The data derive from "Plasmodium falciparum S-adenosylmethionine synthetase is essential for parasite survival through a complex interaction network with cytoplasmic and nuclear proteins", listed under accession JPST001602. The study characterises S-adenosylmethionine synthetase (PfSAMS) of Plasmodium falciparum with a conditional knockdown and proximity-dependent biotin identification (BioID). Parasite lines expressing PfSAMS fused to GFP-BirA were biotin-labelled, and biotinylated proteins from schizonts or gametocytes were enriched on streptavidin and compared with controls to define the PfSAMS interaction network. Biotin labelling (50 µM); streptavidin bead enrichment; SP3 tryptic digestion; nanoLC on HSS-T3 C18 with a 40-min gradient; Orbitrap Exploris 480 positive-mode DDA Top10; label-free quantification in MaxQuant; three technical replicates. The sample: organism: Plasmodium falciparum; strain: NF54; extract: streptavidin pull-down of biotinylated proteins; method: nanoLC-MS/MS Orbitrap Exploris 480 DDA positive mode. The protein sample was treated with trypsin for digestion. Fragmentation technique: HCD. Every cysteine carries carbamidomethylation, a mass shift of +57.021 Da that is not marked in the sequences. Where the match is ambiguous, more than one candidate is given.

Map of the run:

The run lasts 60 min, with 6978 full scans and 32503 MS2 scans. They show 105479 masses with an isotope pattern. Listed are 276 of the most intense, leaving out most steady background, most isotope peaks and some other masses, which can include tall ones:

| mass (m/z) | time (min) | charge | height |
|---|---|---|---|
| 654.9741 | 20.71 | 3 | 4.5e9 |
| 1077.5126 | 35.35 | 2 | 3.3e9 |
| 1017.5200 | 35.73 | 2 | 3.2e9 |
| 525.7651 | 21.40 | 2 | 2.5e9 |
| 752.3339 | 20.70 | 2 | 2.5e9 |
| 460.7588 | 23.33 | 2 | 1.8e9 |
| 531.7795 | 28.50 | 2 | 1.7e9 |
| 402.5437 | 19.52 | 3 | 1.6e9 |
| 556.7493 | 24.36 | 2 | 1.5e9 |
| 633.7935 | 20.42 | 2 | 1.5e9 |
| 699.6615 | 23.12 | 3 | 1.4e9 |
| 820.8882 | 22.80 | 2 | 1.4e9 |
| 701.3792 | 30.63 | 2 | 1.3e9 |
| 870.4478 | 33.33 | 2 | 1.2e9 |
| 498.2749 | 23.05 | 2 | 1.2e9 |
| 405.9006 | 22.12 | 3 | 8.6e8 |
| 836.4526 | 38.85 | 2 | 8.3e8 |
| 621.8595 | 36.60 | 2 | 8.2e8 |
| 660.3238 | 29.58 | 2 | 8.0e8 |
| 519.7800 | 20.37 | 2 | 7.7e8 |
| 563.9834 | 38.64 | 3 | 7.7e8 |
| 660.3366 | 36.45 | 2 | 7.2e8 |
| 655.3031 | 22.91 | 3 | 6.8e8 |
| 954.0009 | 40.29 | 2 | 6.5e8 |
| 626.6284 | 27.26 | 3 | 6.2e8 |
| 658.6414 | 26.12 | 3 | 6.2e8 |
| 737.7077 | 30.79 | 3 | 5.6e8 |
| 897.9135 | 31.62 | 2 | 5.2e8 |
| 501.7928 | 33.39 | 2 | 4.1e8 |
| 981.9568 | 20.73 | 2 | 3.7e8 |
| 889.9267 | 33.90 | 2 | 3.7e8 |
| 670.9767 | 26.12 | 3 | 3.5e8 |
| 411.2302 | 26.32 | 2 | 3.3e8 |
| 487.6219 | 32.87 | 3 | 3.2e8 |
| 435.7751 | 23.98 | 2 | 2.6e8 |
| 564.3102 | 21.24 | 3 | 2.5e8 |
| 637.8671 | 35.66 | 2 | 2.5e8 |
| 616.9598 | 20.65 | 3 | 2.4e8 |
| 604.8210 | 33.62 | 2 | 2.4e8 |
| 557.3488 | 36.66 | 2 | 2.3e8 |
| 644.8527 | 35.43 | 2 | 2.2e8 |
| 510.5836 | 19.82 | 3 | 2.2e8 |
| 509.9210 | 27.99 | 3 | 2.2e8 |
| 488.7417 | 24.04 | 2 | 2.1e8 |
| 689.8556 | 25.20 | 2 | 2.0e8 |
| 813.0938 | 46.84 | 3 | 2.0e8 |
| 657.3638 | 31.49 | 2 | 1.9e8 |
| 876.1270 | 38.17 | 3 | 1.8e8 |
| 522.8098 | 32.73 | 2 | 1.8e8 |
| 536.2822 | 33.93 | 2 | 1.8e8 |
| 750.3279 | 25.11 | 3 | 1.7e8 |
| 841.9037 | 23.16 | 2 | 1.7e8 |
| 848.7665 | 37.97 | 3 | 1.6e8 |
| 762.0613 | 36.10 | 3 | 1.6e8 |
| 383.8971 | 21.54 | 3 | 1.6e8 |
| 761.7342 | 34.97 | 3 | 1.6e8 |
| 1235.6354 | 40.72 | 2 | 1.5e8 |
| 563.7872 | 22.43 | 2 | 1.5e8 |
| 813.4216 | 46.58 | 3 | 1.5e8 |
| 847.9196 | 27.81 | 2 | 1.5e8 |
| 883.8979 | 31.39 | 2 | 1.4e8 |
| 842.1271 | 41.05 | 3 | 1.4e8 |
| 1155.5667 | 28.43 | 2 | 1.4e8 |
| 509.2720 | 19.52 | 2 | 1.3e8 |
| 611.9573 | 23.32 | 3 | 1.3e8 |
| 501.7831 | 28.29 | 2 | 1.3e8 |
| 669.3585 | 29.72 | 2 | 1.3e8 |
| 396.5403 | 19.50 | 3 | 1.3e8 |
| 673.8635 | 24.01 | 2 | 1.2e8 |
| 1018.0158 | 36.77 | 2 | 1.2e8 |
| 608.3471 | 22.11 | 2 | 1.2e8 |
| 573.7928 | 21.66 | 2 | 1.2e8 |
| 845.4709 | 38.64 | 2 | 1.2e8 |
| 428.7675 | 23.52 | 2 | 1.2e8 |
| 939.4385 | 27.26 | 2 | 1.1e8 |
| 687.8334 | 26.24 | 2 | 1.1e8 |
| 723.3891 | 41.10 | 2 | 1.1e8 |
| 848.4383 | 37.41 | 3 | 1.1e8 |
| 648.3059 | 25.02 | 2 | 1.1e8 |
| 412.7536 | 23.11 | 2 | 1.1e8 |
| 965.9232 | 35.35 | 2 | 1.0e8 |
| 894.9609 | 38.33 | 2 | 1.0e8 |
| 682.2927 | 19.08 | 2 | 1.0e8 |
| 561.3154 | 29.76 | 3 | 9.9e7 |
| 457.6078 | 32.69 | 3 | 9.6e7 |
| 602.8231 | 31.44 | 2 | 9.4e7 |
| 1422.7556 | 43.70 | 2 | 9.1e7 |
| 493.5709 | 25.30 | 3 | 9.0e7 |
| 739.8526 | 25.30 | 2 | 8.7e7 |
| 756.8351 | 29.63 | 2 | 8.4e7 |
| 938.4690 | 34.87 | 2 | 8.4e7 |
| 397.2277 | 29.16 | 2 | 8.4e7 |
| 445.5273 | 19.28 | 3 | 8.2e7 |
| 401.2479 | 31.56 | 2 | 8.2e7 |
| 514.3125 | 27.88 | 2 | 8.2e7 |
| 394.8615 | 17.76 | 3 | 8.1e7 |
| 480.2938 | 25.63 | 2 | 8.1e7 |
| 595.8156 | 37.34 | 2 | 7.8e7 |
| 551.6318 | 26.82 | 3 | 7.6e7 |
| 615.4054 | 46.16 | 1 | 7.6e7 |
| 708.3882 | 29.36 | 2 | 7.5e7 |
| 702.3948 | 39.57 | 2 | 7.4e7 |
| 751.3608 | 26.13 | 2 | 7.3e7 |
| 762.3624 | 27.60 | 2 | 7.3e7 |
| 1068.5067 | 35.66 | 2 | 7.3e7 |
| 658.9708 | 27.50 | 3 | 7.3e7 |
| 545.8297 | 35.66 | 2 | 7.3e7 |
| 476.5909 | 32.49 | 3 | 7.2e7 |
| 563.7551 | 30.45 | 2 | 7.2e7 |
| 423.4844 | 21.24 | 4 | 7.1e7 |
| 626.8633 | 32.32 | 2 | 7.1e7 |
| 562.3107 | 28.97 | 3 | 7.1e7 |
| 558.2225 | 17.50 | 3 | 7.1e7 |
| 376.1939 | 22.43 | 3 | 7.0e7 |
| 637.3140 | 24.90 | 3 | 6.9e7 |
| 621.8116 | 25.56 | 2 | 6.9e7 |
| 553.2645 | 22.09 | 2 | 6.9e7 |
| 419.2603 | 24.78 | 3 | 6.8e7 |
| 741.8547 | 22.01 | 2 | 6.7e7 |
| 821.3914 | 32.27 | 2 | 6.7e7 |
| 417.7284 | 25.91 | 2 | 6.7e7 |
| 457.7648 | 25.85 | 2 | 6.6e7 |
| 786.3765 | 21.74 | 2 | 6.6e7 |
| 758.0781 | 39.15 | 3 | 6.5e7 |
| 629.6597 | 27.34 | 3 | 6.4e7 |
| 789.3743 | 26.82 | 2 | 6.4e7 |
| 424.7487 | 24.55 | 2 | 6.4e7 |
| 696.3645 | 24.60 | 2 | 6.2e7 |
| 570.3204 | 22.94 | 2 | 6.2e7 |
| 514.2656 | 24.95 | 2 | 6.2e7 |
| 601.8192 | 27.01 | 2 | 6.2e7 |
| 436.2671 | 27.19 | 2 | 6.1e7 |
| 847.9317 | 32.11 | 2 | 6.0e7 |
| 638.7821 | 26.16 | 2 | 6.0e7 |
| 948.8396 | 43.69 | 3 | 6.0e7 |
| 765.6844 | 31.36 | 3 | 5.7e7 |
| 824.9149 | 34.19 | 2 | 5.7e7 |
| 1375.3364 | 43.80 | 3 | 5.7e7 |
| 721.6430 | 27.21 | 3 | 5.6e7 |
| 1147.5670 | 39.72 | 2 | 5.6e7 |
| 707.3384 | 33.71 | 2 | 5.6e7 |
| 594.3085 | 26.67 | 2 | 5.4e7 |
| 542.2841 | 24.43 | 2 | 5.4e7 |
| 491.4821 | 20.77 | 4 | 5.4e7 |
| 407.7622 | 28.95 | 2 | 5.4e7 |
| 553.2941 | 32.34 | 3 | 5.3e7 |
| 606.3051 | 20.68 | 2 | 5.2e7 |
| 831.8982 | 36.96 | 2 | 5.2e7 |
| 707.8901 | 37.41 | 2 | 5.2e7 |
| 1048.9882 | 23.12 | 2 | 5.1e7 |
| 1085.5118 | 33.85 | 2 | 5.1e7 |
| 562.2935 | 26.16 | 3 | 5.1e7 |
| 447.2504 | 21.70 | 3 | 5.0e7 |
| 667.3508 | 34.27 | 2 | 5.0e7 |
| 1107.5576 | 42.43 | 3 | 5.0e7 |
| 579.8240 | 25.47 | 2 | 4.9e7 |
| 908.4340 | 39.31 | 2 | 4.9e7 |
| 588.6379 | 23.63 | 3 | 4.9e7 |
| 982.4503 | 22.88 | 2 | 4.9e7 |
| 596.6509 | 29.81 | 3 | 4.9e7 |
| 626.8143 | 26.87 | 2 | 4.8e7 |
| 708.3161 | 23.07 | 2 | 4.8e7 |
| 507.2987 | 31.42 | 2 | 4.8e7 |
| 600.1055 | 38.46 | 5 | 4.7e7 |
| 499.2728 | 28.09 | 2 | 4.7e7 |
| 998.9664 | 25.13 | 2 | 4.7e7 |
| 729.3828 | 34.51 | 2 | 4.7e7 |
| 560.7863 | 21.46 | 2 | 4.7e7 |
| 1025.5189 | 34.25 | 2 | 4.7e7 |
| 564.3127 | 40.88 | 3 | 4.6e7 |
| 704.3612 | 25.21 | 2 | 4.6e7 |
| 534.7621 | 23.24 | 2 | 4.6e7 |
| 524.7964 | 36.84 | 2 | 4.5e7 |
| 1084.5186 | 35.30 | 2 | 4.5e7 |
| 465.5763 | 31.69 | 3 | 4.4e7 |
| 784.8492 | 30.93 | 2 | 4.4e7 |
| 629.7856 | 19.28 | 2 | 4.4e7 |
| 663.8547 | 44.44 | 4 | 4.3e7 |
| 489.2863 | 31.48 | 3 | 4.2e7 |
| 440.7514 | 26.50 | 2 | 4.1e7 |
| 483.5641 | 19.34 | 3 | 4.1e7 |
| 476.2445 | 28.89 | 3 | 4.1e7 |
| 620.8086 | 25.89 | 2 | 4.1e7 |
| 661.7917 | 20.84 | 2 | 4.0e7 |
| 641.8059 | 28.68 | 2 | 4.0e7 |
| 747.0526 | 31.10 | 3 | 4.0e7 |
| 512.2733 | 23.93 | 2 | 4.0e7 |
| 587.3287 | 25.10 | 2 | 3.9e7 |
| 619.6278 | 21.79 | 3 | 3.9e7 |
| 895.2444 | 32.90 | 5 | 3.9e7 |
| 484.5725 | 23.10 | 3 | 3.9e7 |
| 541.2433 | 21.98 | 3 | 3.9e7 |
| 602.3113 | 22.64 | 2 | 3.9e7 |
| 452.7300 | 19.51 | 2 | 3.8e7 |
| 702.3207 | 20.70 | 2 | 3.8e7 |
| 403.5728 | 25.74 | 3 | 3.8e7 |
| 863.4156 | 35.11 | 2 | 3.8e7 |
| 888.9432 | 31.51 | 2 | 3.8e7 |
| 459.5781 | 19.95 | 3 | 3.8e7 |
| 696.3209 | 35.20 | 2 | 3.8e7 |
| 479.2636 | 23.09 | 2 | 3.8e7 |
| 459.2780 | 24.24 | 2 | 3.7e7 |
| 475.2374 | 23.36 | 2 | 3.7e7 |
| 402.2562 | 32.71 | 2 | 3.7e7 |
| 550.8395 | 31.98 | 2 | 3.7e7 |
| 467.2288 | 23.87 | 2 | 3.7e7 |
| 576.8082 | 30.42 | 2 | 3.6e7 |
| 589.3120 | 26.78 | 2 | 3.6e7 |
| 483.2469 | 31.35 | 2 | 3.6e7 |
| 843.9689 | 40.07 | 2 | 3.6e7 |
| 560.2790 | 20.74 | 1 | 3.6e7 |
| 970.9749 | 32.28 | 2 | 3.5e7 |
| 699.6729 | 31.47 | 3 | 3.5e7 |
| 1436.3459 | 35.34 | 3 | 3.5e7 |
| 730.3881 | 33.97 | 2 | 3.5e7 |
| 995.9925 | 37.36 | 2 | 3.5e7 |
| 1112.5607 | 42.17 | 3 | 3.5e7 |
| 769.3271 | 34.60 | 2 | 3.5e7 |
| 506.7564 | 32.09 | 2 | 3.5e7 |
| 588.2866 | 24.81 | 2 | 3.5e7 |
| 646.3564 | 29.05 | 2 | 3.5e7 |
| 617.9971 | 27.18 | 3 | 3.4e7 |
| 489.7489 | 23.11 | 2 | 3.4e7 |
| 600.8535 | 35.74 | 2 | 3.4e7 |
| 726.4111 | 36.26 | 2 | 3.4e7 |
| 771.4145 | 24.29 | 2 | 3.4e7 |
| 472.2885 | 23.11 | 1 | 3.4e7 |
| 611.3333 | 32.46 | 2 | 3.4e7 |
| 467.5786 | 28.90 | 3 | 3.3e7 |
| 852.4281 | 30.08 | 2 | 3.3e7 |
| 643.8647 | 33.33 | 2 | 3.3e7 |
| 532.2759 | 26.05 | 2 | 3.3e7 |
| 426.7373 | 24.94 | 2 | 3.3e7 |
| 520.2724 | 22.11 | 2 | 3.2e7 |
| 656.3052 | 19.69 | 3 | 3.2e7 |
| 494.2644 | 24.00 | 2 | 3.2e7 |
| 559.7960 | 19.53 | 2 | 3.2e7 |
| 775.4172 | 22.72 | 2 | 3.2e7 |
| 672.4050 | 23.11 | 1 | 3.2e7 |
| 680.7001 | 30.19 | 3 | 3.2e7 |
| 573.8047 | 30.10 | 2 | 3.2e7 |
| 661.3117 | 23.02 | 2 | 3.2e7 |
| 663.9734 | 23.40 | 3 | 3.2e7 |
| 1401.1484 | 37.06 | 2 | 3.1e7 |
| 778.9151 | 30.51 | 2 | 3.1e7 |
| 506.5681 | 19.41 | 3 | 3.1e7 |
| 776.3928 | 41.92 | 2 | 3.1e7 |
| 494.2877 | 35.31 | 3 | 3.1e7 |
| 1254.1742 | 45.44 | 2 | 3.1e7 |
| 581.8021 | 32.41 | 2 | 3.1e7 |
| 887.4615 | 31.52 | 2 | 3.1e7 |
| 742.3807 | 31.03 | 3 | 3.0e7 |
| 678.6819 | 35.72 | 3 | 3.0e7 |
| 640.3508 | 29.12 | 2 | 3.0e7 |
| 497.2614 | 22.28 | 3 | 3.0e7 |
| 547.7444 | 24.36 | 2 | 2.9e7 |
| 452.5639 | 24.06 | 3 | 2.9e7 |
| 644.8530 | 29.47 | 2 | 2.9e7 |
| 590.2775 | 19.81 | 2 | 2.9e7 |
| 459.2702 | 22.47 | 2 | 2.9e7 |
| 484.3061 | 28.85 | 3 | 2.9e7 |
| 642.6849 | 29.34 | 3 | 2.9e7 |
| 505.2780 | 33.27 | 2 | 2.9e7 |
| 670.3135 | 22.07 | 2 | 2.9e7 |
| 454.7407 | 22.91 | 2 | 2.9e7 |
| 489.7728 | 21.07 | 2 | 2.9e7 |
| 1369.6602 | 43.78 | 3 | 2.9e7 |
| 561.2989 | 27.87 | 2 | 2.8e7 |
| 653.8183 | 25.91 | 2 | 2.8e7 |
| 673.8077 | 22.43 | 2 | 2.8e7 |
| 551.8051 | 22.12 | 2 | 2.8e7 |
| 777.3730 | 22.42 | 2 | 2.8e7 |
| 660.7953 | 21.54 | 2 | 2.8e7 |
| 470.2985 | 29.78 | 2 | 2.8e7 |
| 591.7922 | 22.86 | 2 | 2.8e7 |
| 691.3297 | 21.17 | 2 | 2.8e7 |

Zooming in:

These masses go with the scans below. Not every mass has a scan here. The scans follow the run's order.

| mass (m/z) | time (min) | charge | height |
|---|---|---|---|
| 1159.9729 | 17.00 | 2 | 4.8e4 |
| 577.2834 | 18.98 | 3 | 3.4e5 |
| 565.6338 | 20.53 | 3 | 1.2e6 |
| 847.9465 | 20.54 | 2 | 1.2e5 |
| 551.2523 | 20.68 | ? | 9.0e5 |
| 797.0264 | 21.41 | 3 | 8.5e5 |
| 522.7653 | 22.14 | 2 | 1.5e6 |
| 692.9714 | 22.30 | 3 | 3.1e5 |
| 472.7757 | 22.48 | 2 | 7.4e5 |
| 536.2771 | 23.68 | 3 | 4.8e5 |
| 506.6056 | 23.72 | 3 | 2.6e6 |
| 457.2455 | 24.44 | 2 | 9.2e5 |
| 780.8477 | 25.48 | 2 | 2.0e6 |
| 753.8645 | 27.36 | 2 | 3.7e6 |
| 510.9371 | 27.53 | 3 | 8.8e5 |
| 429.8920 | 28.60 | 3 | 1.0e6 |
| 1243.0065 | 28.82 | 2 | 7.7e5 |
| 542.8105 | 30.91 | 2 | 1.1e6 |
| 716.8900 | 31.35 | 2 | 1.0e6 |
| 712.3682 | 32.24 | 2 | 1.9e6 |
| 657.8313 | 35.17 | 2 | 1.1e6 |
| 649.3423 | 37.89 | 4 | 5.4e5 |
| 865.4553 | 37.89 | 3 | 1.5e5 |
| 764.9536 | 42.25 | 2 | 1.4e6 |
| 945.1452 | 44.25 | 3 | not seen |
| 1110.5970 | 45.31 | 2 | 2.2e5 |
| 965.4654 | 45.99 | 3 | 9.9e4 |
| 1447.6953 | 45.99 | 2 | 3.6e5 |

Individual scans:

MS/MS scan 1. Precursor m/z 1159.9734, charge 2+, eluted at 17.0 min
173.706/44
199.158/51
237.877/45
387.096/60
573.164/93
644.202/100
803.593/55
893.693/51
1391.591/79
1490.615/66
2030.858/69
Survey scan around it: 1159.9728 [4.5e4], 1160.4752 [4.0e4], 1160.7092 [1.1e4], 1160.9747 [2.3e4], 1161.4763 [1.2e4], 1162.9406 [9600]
Assigned peaks: 1391.591 y11, 387.096 b3, 573.164 b5, 644.202 b6, 2030.858 y18-NH3
Putative peptide: CQ[-17.0265]DGEAANVEENEENEKNEK
Match confidence: doubtful

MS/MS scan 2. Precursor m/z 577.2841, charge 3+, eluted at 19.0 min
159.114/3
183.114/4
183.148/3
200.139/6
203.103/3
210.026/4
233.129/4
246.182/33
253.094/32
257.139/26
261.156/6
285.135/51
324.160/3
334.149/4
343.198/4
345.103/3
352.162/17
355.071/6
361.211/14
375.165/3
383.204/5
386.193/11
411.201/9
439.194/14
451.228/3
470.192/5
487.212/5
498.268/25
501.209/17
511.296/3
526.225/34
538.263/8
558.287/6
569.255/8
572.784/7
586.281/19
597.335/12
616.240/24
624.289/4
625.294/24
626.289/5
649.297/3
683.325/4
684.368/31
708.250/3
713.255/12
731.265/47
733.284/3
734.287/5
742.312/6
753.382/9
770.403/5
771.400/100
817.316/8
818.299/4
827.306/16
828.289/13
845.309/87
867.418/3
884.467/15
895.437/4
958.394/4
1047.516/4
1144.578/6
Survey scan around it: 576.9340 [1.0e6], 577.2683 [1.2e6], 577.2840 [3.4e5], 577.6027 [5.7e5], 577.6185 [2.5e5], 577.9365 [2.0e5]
Assigned peaks: 261.156 y2, 511.296 y4, 770.403 y6, 1047.516 y8, 1144.578 y9, 572.784 y9++, 487.212 b4, 586.281 b5, 683.325 b6, 753.382 y6-NH3, 867.418 y7-NH3, 470.192 b4-NH3, 569.255 b5-NH3, 285.135 b5-NH3++, 558.287 a5
Putative peptide: KDENVPYNMQHLNK
Match confidence: fairly confident
Another precursor seems to contribute: HFTDDDNISSVHDVK, charge 3, m/z 576.93; its peaks: 246.182 y2, 361.211 y3, 498.268 y4, 501.209 b4, 597.335 y5, 616.240 b5, 684.368 y6, 731.265 b6, 771.400 y7, 845.309 b7, 958.394 b8

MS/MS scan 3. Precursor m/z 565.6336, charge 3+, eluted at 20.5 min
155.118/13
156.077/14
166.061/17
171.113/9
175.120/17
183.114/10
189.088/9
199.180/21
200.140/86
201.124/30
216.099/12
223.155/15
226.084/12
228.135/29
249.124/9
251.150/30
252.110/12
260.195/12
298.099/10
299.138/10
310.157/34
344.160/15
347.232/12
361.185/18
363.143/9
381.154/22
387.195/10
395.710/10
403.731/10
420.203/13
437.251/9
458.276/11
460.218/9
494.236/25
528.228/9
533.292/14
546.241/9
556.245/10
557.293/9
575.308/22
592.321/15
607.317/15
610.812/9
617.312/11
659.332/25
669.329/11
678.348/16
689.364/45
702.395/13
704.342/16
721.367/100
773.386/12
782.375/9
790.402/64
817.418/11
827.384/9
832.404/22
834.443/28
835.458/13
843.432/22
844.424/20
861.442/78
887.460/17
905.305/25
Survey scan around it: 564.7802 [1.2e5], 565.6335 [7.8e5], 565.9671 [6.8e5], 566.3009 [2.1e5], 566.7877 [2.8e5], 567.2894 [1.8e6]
Assigned peaks: 347.232 y3, 575.308 y5, 689.364 y6, 790.402 y7, 395.710 y7++, 861.442 y8, 228.135 b2, 592.321 b5, 721.367 b6, 361.185 b6++, 834.443 b7, 773.386 y7-NH3, 387.195 y7-NH3++, 843.432 y8-H2O, 844.424 y8-NH3, 669.329 y12-NH3++, 704.342 b6-NH3, 817.418 b7-NH3, 887.460 b8-H2O, 200.140 a2, 183.114 internal TV-H2O, 201.124 internal TV, 216.099 internal TN, 223.155 internal IH-CO, 251.150 internal IH, 252.110 internal HN, 363.143 internal HNE-H2O, 381.154 internal HNE, 494.236 internal IHNE
Putative peptide: NLIHNEIATNNNTVK
Match confidence: confident

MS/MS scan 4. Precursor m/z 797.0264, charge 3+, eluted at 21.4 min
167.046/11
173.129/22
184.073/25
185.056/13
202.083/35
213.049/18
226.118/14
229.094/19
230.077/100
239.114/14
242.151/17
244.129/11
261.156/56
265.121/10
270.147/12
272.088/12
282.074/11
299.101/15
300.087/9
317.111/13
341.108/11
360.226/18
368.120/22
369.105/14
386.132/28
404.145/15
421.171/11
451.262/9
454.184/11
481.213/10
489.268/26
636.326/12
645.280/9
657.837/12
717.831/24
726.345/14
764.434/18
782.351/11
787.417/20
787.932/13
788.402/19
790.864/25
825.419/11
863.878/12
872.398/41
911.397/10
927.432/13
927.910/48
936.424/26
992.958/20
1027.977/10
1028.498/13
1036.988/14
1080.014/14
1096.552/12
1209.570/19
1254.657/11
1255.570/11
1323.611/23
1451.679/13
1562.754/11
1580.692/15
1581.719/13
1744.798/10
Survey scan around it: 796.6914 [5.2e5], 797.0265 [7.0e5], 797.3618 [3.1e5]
Assigned peaks: 261.156 y2, 360.226 y3, 489.268 y4, 636.326 y5, 764.434 y6, 1209.570 y10, 1323.611 y11, 1451.679 y12, 726.345 y12++, 1580.692 y13, 790.864 y13++, 872.398 y14++, 936.424 y15++, 992.958 y16++, 1080.014 y18++, 230.077 b2, 317.111 b3, 404.145 b4, 645.280 b6, 244.129 y2-NH3, 717.831 y12-NH3++, 782.351 y13-NH3++, 863.878 y14-NH3++, 927.432 y15-H2O++, 927.910 y15-NH3++, 1027.977 y17-NH3++, 213.049 b2-NH3, 299.101 b3-H2O, 300.087 b3-NH3, 386.132 b4-H2O, 202.083 a2, 229.094 internal NN, 242.151 internal LQ, 421.171 internal QYE
Putative peptide: NDSSLQYEQNNDTDKFEVNK selected as M+1
Match confidence: confident

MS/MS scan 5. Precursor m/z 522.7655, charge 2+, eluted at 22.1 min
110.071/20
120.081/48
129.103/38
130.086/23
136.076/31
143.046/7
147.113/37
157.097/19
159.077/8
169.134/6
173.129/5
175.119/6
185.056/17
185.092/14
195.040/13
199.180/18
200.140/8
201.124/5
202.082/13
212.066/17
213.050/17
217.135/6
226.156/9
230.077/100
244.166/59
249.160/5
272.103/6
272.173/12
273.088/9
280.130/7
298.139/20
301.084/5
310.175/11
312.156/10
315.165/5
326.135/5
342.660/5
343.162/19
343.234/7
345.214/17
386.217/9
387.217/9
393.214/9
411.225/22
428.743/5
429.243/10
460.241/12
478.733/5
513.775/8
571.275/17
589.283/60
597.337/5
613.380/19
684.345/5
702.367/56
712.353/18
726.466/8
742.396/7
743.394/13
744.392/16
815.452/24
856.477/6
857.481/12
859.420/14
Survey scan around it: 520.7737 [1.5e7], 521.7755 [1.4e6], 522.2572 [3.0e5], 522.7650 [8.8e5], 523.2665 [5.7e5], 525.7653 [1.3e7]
Assigned peaks: 147.113 y1, 244.166 y2, 345.214 y3, 460.241 y4, 589.283 y5, 702.367 y6, 815.452 y7, 230.077 b2, 343.162 b3, 129.103 y1-H2O, 130.086 y1-NH3, 226.156 y2-H2O, 571.275 y5-H2O, 212.066 b2-H2O, 213.050 b2-NH3, 326.135 b3-NH3, 202.082 a2, 315.165 a3
Putative peptide: DNLIEDTPK
Match confidence: confident

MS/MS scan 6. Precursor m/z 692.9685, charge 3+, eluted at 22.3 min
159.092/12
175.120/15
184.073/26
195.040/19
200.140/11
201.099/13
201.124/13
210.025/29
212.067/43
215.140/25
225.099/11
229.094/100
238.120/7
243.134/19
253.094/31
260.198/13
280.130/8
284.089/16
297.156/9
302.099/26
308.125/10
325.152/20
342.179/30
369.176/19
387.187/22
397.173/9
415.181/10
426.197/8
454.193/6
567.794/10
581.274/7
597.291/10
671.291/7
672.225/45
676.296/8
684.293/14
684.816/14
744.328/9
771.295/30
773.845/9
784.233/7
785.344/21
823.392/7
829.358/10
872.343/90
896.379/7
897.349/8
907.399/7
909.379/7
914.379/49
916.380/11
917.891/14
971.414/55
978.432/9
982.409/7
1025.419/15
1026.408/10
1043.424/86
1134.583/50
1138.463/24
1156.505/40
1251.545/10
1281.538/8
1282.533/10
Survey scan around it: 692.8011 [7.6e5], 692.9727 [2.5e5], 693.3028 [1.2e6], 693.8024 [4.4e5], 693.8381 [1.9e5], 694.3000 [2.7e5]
Assigned peaks: 175.120 y1, 581.274 y4, 744.328 y5, 907.399 y6, 978.432 y7, 1138.463 y8, 1251.545 y9, 773.845 y12++, 917.891 y14++, 982.409 y15++, 243.134 b2, 829.358 y13-NH3++, 909.379 y14-NH3++, 671.291 b6-H2O, 215.140 a2
Putative peptide: IECQGTHICAYYYNER
Match confidence: fairly confident

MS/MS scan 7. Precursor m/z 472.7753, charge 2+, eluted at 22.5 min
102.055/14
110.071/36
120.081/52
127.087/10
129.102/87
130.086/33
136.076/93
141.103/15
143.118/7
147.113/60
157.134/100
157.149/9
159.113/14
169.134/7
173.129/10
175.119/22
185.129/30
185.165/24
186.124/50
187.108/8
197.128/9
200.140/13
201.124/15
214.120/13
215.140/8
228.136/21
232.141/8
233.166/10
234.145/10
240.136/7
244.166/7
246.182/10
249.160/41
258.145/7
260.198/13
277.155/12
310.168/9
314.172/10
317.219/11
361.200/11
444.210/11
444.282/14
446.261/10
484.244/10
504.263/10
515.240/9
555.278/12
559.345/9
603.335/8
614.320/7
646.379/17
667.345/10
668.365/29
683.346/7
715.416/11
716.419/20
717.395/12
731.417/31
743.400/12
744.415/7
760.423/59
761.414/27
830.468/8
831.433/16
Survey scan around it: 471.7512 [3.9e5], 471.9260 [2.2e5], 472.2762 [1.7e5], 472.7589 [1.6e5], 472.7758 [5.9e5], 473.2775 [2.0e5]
Assigned peaks: 147.113 y1, 246.182 y2, 317.219 y3, 446.261 y4, 559.345 y5, 646.379 y6, 760.423 y7, 185.129 b2, 129.102 y1-H2O, 130.086 y1-NH3, 743.400 y7-NH3, 157.134 a2, 314.172 internal LEA, 444.210 internal NSLE, 102.055 Imm-E
Putative peptide: ALNSLEAVK
Match confidence: confident

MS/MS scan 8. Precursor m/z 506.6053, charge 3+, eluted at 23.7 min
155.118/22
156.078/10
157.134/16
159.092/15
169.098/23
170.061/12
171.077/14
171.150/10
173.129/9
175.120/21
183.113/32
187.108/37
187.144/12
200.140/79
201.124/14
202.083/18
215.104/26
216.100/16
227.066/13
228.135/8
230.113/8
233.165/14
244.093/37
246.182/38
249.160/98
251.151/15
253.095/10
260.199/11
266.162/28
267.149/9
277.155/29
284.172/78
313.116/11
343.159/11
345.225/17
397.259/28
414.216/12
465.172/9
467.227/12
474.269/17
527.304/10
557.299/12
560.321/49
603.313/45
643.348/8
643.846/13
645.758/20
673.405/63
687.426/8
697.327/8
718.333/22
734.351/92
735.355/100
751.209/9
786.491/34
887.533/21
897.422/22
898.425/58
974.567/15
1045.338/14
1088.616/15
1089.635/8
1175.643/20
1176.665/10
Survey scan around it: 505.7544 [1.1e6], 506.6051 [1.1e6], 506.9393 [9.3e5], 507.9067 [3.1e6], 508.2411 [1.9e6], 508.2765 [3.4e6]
Assigned peaks: 284.172 y2, 397.259 y3, 560.321 y4, 673.405 y5, 786.491 y6, 887.533 y7, 974.567 y8, 1088.616 y9, 1175.643 y10, 215.104 b2, 343.159 b3, 266.162 y2-H2O, 267.149 y2-NH3, 643.348 y11-H2O++, 643.846 y11-NH3++, 187.108 a2, 414.216 internal YIH
Putative peptide: VDQSNSTILYIHK
Match confidence: confident

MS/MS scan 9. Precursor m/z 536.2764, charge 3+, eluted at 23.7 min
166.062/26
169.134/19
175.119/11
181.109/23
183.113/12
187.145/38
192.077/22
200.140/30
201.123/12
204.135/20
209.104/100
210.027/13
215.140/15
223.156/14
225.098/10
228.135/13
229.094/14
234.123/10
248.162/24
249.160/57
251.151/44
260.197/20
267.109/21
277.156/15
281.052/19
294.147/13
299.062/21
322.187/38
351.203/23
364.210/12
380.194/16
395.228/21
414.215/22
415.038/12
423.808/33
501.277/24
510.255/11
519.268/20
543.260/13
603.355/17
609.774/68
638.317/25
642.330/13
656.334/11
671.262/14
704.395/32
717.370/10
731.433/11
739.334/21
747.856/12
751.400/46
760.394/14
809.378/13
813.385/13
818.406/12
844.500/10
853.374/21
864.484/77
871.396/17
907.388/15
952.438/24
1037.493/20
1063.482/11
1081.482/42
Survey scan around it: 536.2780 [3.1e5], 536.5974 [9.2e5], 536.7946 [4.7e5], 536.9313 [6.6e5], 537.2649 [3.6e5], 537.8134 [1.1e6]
Assigned peaks: 603.355 y5, 704.395 y6, 1037.493 y9, 818.406 y7-NH3, 510.255 y9-H2O++, 225.098 b2-H2O
Putative peptide: QNLTIDSMTDVNKK
Match confidence: tentative
Another precursor seems to contribute: IYIHEVNDNDFTK, charge 3, m/z 536.60; its peaks: 248.162 y2, 277.156 b2, 395.228 y3, 853.374 y7, 952.438 y8, 1081.482 y9

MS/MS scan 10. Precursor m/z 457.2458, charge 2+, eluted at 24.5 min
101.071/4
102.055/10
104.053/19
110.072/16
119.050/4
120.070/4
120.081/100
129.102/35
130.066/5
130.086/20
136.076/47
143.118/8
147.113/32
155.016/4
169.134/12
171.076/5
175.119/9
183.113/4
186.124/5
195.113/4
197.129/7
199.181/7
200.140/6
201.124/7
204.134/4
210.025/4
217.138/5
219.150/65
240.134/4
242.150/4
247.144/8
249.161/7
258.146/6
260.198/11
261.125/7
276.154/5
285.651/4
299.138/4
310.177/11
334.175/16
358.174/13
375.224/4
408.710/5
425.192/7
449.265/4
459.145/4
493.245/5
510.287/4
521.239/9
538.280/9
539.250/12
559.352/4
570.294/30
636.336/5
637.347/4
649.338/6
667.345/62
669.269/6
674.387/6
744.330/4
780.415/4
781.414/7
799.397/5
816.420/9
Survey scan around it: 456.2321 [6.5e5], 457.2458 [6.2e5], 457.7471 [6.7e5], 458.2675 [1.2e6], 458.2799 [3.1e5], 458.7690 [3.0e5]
Assigned peaks: 147.113 y1, 310.177 y2, 570.294 y4, 285.651 y4++, 667.345 y5, 334.175 y5++, 247.144 b2, 129.102 y1-H2O, 130.086 y1-NH3, 219.150 a2, 169.134 internal VP-CO, 195.113 internal PP, 197.129 internal VP, 261.125 internal PY, 358.174 internal PPY, 521.239 internal PPYY, 120.081 Imm-F, 136.076 Imm-Y
Putative peptide: FVPPYYK
Match confidence: fairly confident

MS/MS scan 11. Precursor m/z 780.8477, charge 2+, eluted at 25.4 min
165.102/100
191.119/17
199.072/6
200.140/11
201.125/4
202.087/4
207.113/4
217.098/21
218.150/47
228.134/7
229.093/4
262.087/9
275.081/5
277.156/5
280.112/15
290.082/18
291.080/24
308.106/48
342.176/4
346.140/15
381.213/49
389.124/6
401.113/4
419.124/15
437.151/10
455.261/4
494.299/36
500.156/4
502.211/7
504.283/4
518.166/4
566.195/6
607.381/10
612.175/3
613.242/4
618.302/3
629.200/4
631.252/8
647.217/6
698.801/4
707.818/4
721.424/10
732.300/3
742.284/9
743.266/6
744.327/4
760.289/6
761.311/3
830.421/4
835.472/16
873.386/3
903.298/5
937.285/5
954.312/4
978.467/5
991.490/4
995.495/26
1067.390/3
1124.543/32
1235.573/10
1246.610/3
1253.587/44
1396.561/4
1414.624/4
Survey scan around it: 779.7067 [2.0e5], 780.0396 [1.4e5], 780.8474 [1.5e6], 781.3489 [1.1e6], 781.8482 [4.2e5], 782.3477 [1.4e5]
Assigned peaks: 218.150 y2, 381.213 y3, 494.299 y4, 607.381 y5, 721.424 y6, 835.472 y7, 995.495 y8, 1124.543 y9, 1253.587 y10, 308.106 b2, 437.151 b3, 566.195 b4, 954.312 b7, 1067.390 b8, 200.140 y2-H2O, 201.125 y2-NH3, 978.467 y8-NH3, 1235.573 y10-H2O, 698.801 y11-NH3++, 937.285 b7-NH3, 1396.561 b11-H2O, 280.112 a2, 228.134 internal NI, 229.093 internal NN, 262.087 internal CE-CO, 275.081 internal CN, 277.156 internal LY, 290.082 internal CE, 342.176 internal NNI, 389.124 internal CNN, 401.113 internal CEE-H2O, 419.124 internal CEE, 455.261 internal NNIL, 502.211 internal CNNI, 504.283 internal NILY, 518.166 internal ECNN
Putative peptide: FCEECNNILYAK
Match confidence: confident

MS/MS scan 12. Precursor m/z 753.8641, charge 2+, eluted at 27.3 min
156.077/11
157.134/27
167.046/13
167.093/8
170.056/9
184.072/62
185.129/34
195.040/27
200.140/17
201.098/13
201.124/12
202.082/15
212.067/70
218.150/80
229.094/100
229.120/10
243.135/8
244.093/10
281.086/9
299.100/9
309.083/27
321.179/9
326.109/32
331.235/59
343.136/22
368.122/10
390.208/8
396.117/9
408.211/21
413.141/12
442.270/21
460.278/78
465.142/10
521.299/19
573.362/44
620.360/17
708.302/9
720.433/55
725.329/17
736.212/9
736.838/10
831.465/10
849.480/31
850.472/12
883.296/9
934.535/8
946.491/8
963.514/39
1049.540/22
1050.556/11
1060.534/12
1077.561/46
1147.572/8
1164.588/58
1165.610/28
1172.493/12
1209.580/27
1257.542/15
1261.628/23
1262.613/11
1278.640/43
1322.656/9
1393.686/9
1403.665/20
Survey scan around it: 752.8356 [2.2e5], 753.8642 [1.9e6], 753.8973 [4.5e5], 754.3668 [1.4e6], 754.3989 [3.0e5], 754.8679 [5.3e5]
Assigned peaks: 218.150 y2, 331.235 y3, 460.278 y4, 573.362 y5, 720.433 y6, 849.480 y7, 963.514 y8, 1077.561 y9, 1164.588 y10, 1278.640 y11, 229.094 b2, 343.136 b3, 200.140 y2-H2O, 201.124 y2-NH3, 442.270 y4-H2O, 831.465 y7-H2O, 946.491 y8-NH3, 1060.534 y9-NH3, 1147.572 y10-NH3, 212.067 b2-NH3, 326.109 b3-NH3, 413.141 b4-NH3, 201.098 a2, 157.134 internal LA-CO, 184.072 internal NS-H2O, 185.129 internal LA, 202.082 internal NS, 243.135 internal IE, 244.093 internal NE
Putative peptide: NNNSNNEFIELAK
Match confidence: confident

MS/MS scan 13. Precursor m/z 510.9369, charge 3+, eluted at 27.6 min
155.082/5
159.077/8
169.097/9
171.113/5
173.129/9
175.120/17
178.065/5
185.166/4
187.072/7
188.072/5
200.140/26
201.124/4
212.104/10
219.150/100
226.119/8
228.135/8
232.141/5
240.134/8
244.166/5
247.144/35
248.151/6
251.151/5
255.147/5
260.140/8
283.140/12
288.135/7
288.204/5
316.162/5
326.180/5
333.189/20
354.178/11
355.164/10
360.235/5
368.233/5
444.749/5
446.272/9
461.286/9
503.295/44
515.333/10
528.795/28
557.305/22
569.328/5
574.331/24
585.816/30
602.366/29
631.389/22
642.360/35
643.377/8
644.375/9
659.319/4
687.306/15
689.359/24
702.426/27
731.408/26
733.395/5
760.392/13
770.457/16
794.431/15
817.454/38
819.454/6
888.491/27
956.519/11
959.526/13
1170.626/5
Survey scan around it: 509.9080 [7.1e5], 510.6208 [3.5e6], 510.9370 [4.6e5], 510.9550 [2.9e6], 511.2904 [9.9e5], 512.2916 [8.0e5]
Assigned peaks: 175.120 y1, 288.204 y2, 515.333 y4, 644.375 y5, 731.408 y6, 251.151 b2, 212.104 b4++, 687.306 b6, 659.319 a6
Putative peptide: LHGDTYLSENLIR
Match confidence: fairly confident
Another precursor seems to contribute: FVLGGPAADAGLTGRK, charge 3, m/z 510.62; its peaks: 247.144 b2, 360.235 y3, 461.286 y4, 631.389 y6, 642.360 b7, 702.426 y7, 817.454 y8, 888.491 y9, 959.526 y10, 1170.626 b13

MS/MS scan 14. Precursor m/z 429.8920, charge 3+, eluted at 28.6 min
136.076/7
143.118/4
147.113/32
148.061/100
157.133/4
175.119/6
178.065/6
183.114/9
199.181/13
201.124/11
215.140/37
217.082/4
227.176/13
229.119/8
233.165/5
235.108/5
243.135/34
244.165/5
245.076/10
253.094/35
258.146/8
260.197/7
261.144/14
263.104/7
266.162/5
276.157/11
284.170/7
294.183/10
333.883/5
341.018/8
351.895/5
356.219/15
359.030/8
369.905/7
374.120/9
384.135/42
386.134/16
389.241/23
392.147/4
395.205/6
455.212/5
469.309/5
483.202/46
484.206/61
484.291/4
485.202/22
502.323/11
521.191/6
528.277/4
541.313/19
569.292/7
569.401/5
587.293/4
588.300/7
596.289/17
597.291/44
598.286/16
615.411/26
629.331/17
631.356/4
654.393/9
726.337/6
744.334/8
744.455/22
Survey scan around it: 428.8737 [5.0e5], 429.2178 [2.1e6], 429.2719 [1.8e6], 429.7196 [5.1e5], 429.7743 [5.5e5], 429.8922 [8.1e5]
Assigned peaks: 147.113 y1, 284.170 y2, 484.291 y4, 541.313 y5, 654.393 y6, 263.104 b2, 392.147 b3, 521.191 b4, 266.162 y2-H2O, 235.108 a2
Putative peptide: FDEELLGSLHK
Match confidence: fairly confident
Another precursor seems to contribute: ELLILEK, charge 2, m/z 429.27; its peaks: 243.135 b2, 276.157 y2, 356.219 b3, 389.241 y3, 502.323 y4, 615.411 y5

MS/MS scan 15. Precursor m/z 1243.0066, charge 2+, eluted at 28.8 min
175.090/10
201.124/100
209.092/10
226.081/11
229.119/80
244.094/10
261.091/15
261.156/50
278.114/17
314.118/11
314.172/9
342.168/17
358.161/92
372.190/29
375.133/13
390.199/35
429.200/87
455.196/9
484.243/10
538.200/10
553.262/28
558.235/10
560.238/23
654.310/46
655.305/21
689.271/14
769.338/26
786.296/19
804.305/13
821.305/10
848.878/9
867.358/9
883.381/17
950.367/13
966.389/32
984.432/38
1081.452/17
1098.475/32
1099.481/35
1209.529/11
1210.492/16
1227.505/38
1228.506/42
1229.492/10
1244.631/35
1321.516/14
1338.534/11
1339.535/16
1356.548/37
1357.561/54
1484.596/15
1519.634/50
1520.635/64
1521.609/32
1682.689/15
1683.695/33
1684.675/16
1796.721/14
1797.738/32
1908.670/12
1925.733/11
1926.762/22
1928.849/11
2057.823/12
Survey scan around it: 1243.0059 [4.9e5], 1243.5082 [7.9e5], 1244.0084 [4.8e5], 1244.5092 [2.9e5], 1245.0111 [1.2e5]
Assigned peaks: 261.156 y2, 390.199 y3, 553.262 y4, 654.310 y5, 769.338 y6, 883.381 y7, 984.432 y8, 1098.475 y9, 1227.505 y10, 1356.548 y11, 1519.634 y12, 1682.689 y13, 1796.721 y14, 229.119 b2, 358.161 b3, 429.200 b4, 560.238 b5, 689.271 b6, 966.389 b8, 372.190 y3-H2O, 1081.452 y9-NH3, 1210.492 y10-NH3, 1338.534 y11-H2O, 1339.535 y11-NH3, 786.296 b7-NH3, 201.124 a2, 226.081 internal EN-H2O, 244.094 internal EN, 261.091 internal ME, 278.114 internal NY, 314.172 internal LEA, 375.133 internal MEN, 538.200 internal MENY, 1099.481 y9 M+1, 1228.506 y10 M+1, 1357.561 y11 M+1, 1520.635 y12 M+1
Putative peptide: DLEAMENYYEENTNDTYENK
Match confidence: confident

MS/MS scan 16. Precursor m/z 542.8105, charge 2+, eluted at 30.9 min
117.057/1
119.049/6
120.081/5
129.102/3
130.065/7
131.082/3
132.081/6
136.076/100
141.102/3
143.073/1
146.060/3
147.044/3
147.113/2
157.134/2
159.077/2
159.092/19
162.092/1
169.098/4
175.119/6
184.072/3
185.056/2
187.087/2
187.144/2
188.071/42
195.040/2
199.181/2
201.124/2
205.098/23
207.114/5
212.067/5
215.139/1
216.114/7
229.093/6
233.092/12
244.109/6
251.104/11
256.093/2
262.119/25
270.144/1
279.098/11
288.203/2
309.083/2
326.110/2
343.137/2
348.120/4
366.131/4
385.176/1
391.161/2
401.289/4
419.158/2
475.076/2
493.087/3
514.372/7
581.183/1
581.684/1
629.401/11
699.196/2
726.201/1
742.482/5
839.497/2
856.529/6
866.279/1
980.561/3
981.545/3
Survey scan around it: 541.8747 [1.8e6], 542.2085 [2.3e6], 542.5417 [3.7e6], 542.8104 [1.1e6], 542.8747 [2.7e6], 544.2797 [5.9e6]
Assigned peaks: 175.119 y1, 288.203 y2, 401.289 y3, 514.372 y4, 629.401 y5, 742.482 y6, 856.529 y7, 229.093 b2, 343.137 b3, 839.497 y7-NH3, 212.067 b2-NH3, 326.110 b3-NH3
Putative peptide: NNNLDILIR
Match confidence: fairly confident

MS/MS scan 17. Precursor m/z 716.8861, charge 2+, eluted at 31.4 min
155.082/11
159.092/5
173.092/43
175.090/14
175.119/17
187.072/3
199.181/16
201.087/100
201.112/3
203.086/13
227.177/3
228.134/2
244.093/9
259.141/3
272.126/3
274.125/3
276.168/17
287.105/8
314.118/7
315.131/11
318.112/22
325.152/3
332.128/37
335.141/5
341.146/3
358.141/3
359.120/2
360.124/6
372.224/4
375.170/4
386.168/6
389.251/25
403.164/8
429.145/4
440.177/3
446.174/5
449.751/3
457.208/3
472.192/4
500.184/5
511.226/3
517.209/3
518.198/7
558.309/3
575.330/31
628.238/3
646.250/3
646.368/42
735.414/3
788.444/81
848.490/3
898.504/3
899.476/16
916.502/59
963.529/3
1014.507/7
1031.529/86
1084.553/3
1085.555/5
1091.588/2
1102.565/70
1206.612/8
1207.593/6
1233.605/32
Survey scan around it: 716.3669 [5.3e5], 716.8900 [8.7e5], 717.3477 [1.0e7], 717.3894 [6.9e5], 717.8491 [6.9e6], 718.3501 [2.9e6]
Assigned peaks: 735.414 y6, 848.490 y7, 963.529 y8, 1091.588 y9, 1206.612 y10, 227.177 b2, 199.181 a2
Putative peptide: IIDQDINVEFVK
Match confidence: fairly confident

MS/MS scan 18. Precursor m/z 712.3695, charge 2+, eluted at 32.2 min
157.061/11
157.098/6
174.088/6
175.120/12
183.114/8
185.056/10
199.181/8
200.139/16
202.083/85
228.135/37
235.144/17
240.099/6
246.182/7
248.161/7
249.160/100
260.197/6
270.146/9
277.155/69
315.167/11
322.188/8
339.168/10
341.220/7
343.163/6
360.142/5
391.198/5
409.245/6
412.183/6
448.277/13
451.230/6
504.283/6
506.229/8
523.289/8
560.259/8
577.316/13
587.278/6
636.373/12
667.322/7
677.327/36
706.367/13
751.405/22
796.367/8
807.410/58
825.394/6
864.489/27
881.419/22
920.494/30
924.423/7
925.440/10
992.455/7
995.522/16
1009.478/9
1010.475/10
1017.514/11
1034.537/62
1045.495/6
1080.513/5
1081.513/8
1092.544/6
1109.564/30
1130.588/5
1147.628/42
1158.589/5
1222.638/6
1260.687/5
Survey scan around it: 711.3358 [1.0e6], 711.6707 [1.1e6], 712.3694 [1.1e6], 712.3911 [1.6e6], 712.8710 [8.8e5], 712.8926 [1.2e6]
Assigned peaks: 246.182 y2, 409.245 y3, 523.289 y4, 636.373 y5, 751.405 y6, 864.489 y7, 995.522 y8, 1109.564 y9, 1222.638 y10, 202.083 b2, 315.167 b3, 1092.544 y9-NH3, 185.056 b2-NH3, 412.183 b4-NH3, 174.088 a2, 343.163 internal DLN, 391.198 internal LNY, 506.229 internal DLNY
Putative peptide: SNINMIDLNYVK
Match confidence: confident
Another precursor seems to contribute: GVMEHLEQQAQGFPEEFR, charge 3, m/z 711.34; its peaks: 157.098 b2, 175.120 y1, 322.188 y2, 451.230 y3, 667.322 b6, 677.327 y5, 796.367 b7, 881.419 y7, 924.423 b8, 1009.478 y8, 1080.513 y9

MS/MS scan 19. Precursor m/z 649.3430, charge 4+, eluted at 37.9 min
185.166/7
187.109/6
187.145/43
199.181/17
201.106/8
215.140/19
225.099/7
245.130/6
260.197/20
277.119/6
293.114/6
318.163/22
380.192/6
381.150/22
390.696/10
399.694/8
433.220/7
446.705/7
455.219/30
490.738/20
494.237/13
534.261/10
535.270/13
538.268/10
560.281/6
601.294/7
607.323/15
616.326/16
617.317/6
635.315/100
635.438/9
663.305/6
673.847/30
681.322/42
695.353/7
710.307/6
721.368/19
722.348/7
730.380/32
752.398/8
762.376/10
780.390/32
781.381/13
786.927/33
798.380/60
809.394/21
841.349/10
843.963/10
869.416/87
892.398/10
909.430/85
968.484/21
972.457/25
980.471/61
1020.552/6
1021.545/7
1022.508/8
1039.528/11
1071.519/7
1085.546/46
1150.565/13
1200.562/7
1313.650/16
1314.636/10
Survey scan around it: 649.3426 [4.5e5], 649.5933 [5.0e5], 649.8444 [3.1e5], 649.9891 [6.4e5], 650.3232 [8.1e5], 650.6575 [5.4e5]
Assigned peaks: 260.197 y2, 616.326 y10++, 673.847 y11++, 730.380 y12++, 786.927 y13++, 381.150 b3, 494.237 b4, 607.323 b5, 721.368 b6, 909.430 b8, 455.219 b8++, 1022.508 b9, 980.471 b17++, 892.398 b8-NH3, 446.705 b8-NH3++, 809.394 b14-NH3++
Putative peptide: DQHLLNMGILIDDRPNNEFVIK
Match confidence: confident

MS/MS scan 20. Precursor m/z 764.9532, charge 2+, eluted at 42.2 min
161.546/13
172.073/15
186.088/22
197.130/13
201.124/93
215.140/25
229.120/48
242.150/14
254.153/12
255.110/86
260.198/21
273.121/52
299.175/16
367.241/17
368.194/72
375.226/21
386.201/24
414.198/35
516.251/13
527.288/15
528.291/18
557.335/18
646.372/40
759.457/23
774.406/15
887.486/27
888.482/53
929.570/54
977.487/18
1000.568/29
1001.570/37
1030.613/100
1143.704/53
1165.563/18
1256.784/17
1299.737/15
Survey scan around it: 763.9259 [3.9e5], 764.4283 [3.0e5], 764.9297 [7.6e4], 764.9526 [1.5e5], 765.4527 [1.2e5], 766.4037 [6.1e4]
Assigned peaks: 260.198 y2, 375.226 y3, 646.372 y6, 759.457 y7, 929.570 y9, 1030.613 y10, 1143.704 y11, 1256.784 y12, 172.073 b2, 273.121 b3, 386.201 b4, 255.110 b3-H2O, 368.194 b4-H2O, 197.130 internal TL-H2O, 215.140 internal TL
Putative peptide: NGTLITGIITAVDIK
Match confidence: confident
Another precursor seems to contribute: DIANLILQLQEEK, charge 2, m/z 763.93; its peaks: 229.120 b2, 414.198 b4, 774.406 y6, 887.486 y7, 1000.568 y8

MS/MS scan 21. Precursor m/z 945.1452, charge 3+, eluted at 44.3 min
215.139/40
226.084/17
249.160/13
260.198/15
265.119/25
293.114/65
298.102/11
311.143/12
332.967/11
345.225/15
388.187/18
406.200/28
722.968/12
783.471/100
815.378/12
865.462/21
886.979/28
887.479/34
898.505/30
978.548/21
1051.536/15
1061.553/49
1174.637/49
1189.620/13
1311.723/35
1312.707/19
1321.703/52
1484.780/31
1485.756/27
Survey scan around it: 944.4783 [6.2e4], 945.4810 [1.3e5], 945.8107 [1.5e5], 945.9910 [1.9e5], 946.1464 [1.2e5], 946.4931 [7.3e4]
Assigned peaks: 260.198 y2, 865.462 y7, 978.548 y8, 1311.723 y11, 886.979 y15++, 215.139 b2, 887.479 y15++ M+1
Putative peptide: TLENCNTLDPNHLGYLISEEFILK
Match confidence: fairly confident
Another precursor seems to contribute: EYIYFLYDPELVGIR, charge 2, m/z 945.49; its peaks: 293.114 b2, 345.225 y3, 406.200 b3, 783.471 y7, 1484.780 y12

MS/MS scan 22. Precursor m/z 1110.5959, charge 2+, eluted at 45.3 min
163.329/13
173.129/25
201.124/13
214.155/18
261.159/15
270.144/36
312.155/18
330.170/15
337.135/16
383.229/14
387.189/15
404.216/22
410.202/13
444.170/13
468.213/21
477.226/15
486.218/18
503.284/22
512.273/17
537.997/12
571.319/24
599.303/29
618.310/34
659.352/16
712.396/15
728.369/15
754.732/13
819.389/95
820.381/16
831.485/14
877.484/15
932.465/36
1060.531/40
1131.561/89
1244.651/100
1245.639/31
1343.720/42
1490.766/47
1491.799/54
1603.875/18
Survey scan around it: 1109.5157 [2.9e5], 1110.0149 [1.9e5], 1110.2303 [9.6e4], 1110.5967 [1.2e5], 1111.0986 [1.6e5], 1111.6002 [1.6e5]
Assigned peaks: 404.216 y3, 503.284 y4, 618.310 y5, 819.389 y7, 932.465 y8, 1060.531 y9, 1131.561 y10, 1244.651 y11, 1343.720 y12, 1603.875 y14, 201.124 b2, 387.189 y3-NH3, 270.144 b3-H2O, 383.229 b4-H2O, 599.303 b6-H2O, 712.396 b7-H2O, 173.129 a2, 261.159 internal LF, 312.155 internal ISE-H2O, 330.170 internal ISE
Putative peptide: LSSISELFVIAQISNDVQEK
Match confidence: confident

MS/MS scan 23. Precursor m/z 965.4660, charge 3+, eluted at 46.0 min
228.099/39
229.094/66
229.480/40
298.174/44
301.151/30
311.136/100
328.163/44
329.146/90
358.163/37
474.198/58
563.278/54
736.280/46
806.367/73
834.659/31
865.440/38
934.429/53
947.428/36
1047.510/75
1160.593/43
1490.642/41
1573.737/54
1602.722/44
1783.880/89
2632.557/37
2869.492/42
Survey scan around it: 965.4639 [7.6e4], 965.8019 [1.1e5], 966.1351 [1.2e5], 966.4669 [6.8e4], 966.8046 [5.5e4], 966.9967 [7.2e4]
Assigned peaks: 563.278 y6, 806.367 y8, 934.429 y9, 1047.510 y10, 1160.593 y11, 1783.880 y16, 228.099 b2, 329.146 b3, 736.280 b6, 311.136 b3-H2O, 474.198 b4-H2O, 301.151 a3, 229.094 internal GGN, 298.174 internal PLS, 358.163 internal DEL
Putative peptide: [+42.0106]-ANTYDELYVPLSYYILQNEGGNTSK
Match confidence: fairly confident

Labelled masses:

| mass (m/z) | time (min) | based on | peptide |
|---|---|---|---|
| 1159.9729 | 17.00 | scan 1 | CQ[-17.0265]DGEAANVEENEENEKNEK (only a guess) |
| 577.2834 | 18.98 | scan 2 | KDENVPYNMQHLNK |
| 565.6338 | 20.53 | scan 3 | NLIHNEIATNNNTVK |
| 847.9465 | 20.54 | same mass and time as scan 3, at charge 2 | NLIHNEIATNNNTVK |
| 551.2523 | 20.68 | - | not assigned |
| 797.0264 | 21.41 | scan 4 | NDSSLQYEQNNDTDKFEVNK selected as M+1 |
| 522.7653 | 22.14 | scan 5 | DNLIEDTPK |
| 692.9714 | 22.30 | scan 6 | IECQGTHICAYYYNER |
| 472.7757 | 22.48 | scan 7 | ALNSLEAVK |
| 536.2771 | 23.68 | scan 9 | QNLTIDSMTDVNKK (uncertain) |
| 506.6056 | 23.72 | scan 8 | VDQSNSTILYIHK |
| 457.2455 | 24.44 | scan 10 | FVPPYYK |
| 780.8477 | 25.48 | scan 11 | FCEECNNILYAK |
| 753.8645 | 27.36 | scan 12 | NNNSNNEFIELAK |
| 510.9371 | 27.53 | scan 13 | LHGDTYLSENLIR |
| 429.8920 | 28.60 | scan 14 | FDEELLGSLHK |
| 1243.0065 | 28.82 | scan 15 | DLEAMENYYEENTNDTYENK |
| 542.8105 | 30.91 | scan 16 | NNNLDILIR |
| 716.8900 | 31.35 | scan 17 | IIDQDINVEFVK |
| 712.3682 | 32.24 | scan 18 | SNINMIDLNYVK |
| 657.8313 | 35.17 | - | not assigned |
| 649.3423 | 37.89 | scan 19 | DQHLLNMGILIDDRPNNEFVIK |
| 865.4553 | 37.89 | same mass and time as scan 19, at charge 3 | DQHLLNMGILIDDRPNNEFVIK |
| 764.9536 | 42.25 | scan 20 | NGTLITGIITAVDIK |
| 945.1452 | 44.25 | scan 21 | TLENCNTLDPNHLGYLISEEFILK |
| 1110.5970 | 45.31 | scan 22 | LSSISELFVIAQISNDVQEK |
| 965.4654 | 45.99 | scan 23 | [+42.0106]-ANTYDELYVPLSYYILQNEGGNTSK |
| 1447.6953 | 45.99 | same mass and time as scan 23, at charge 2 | [+42.0106]-ANTYDELYVPLSYYILQNEGGNTSK |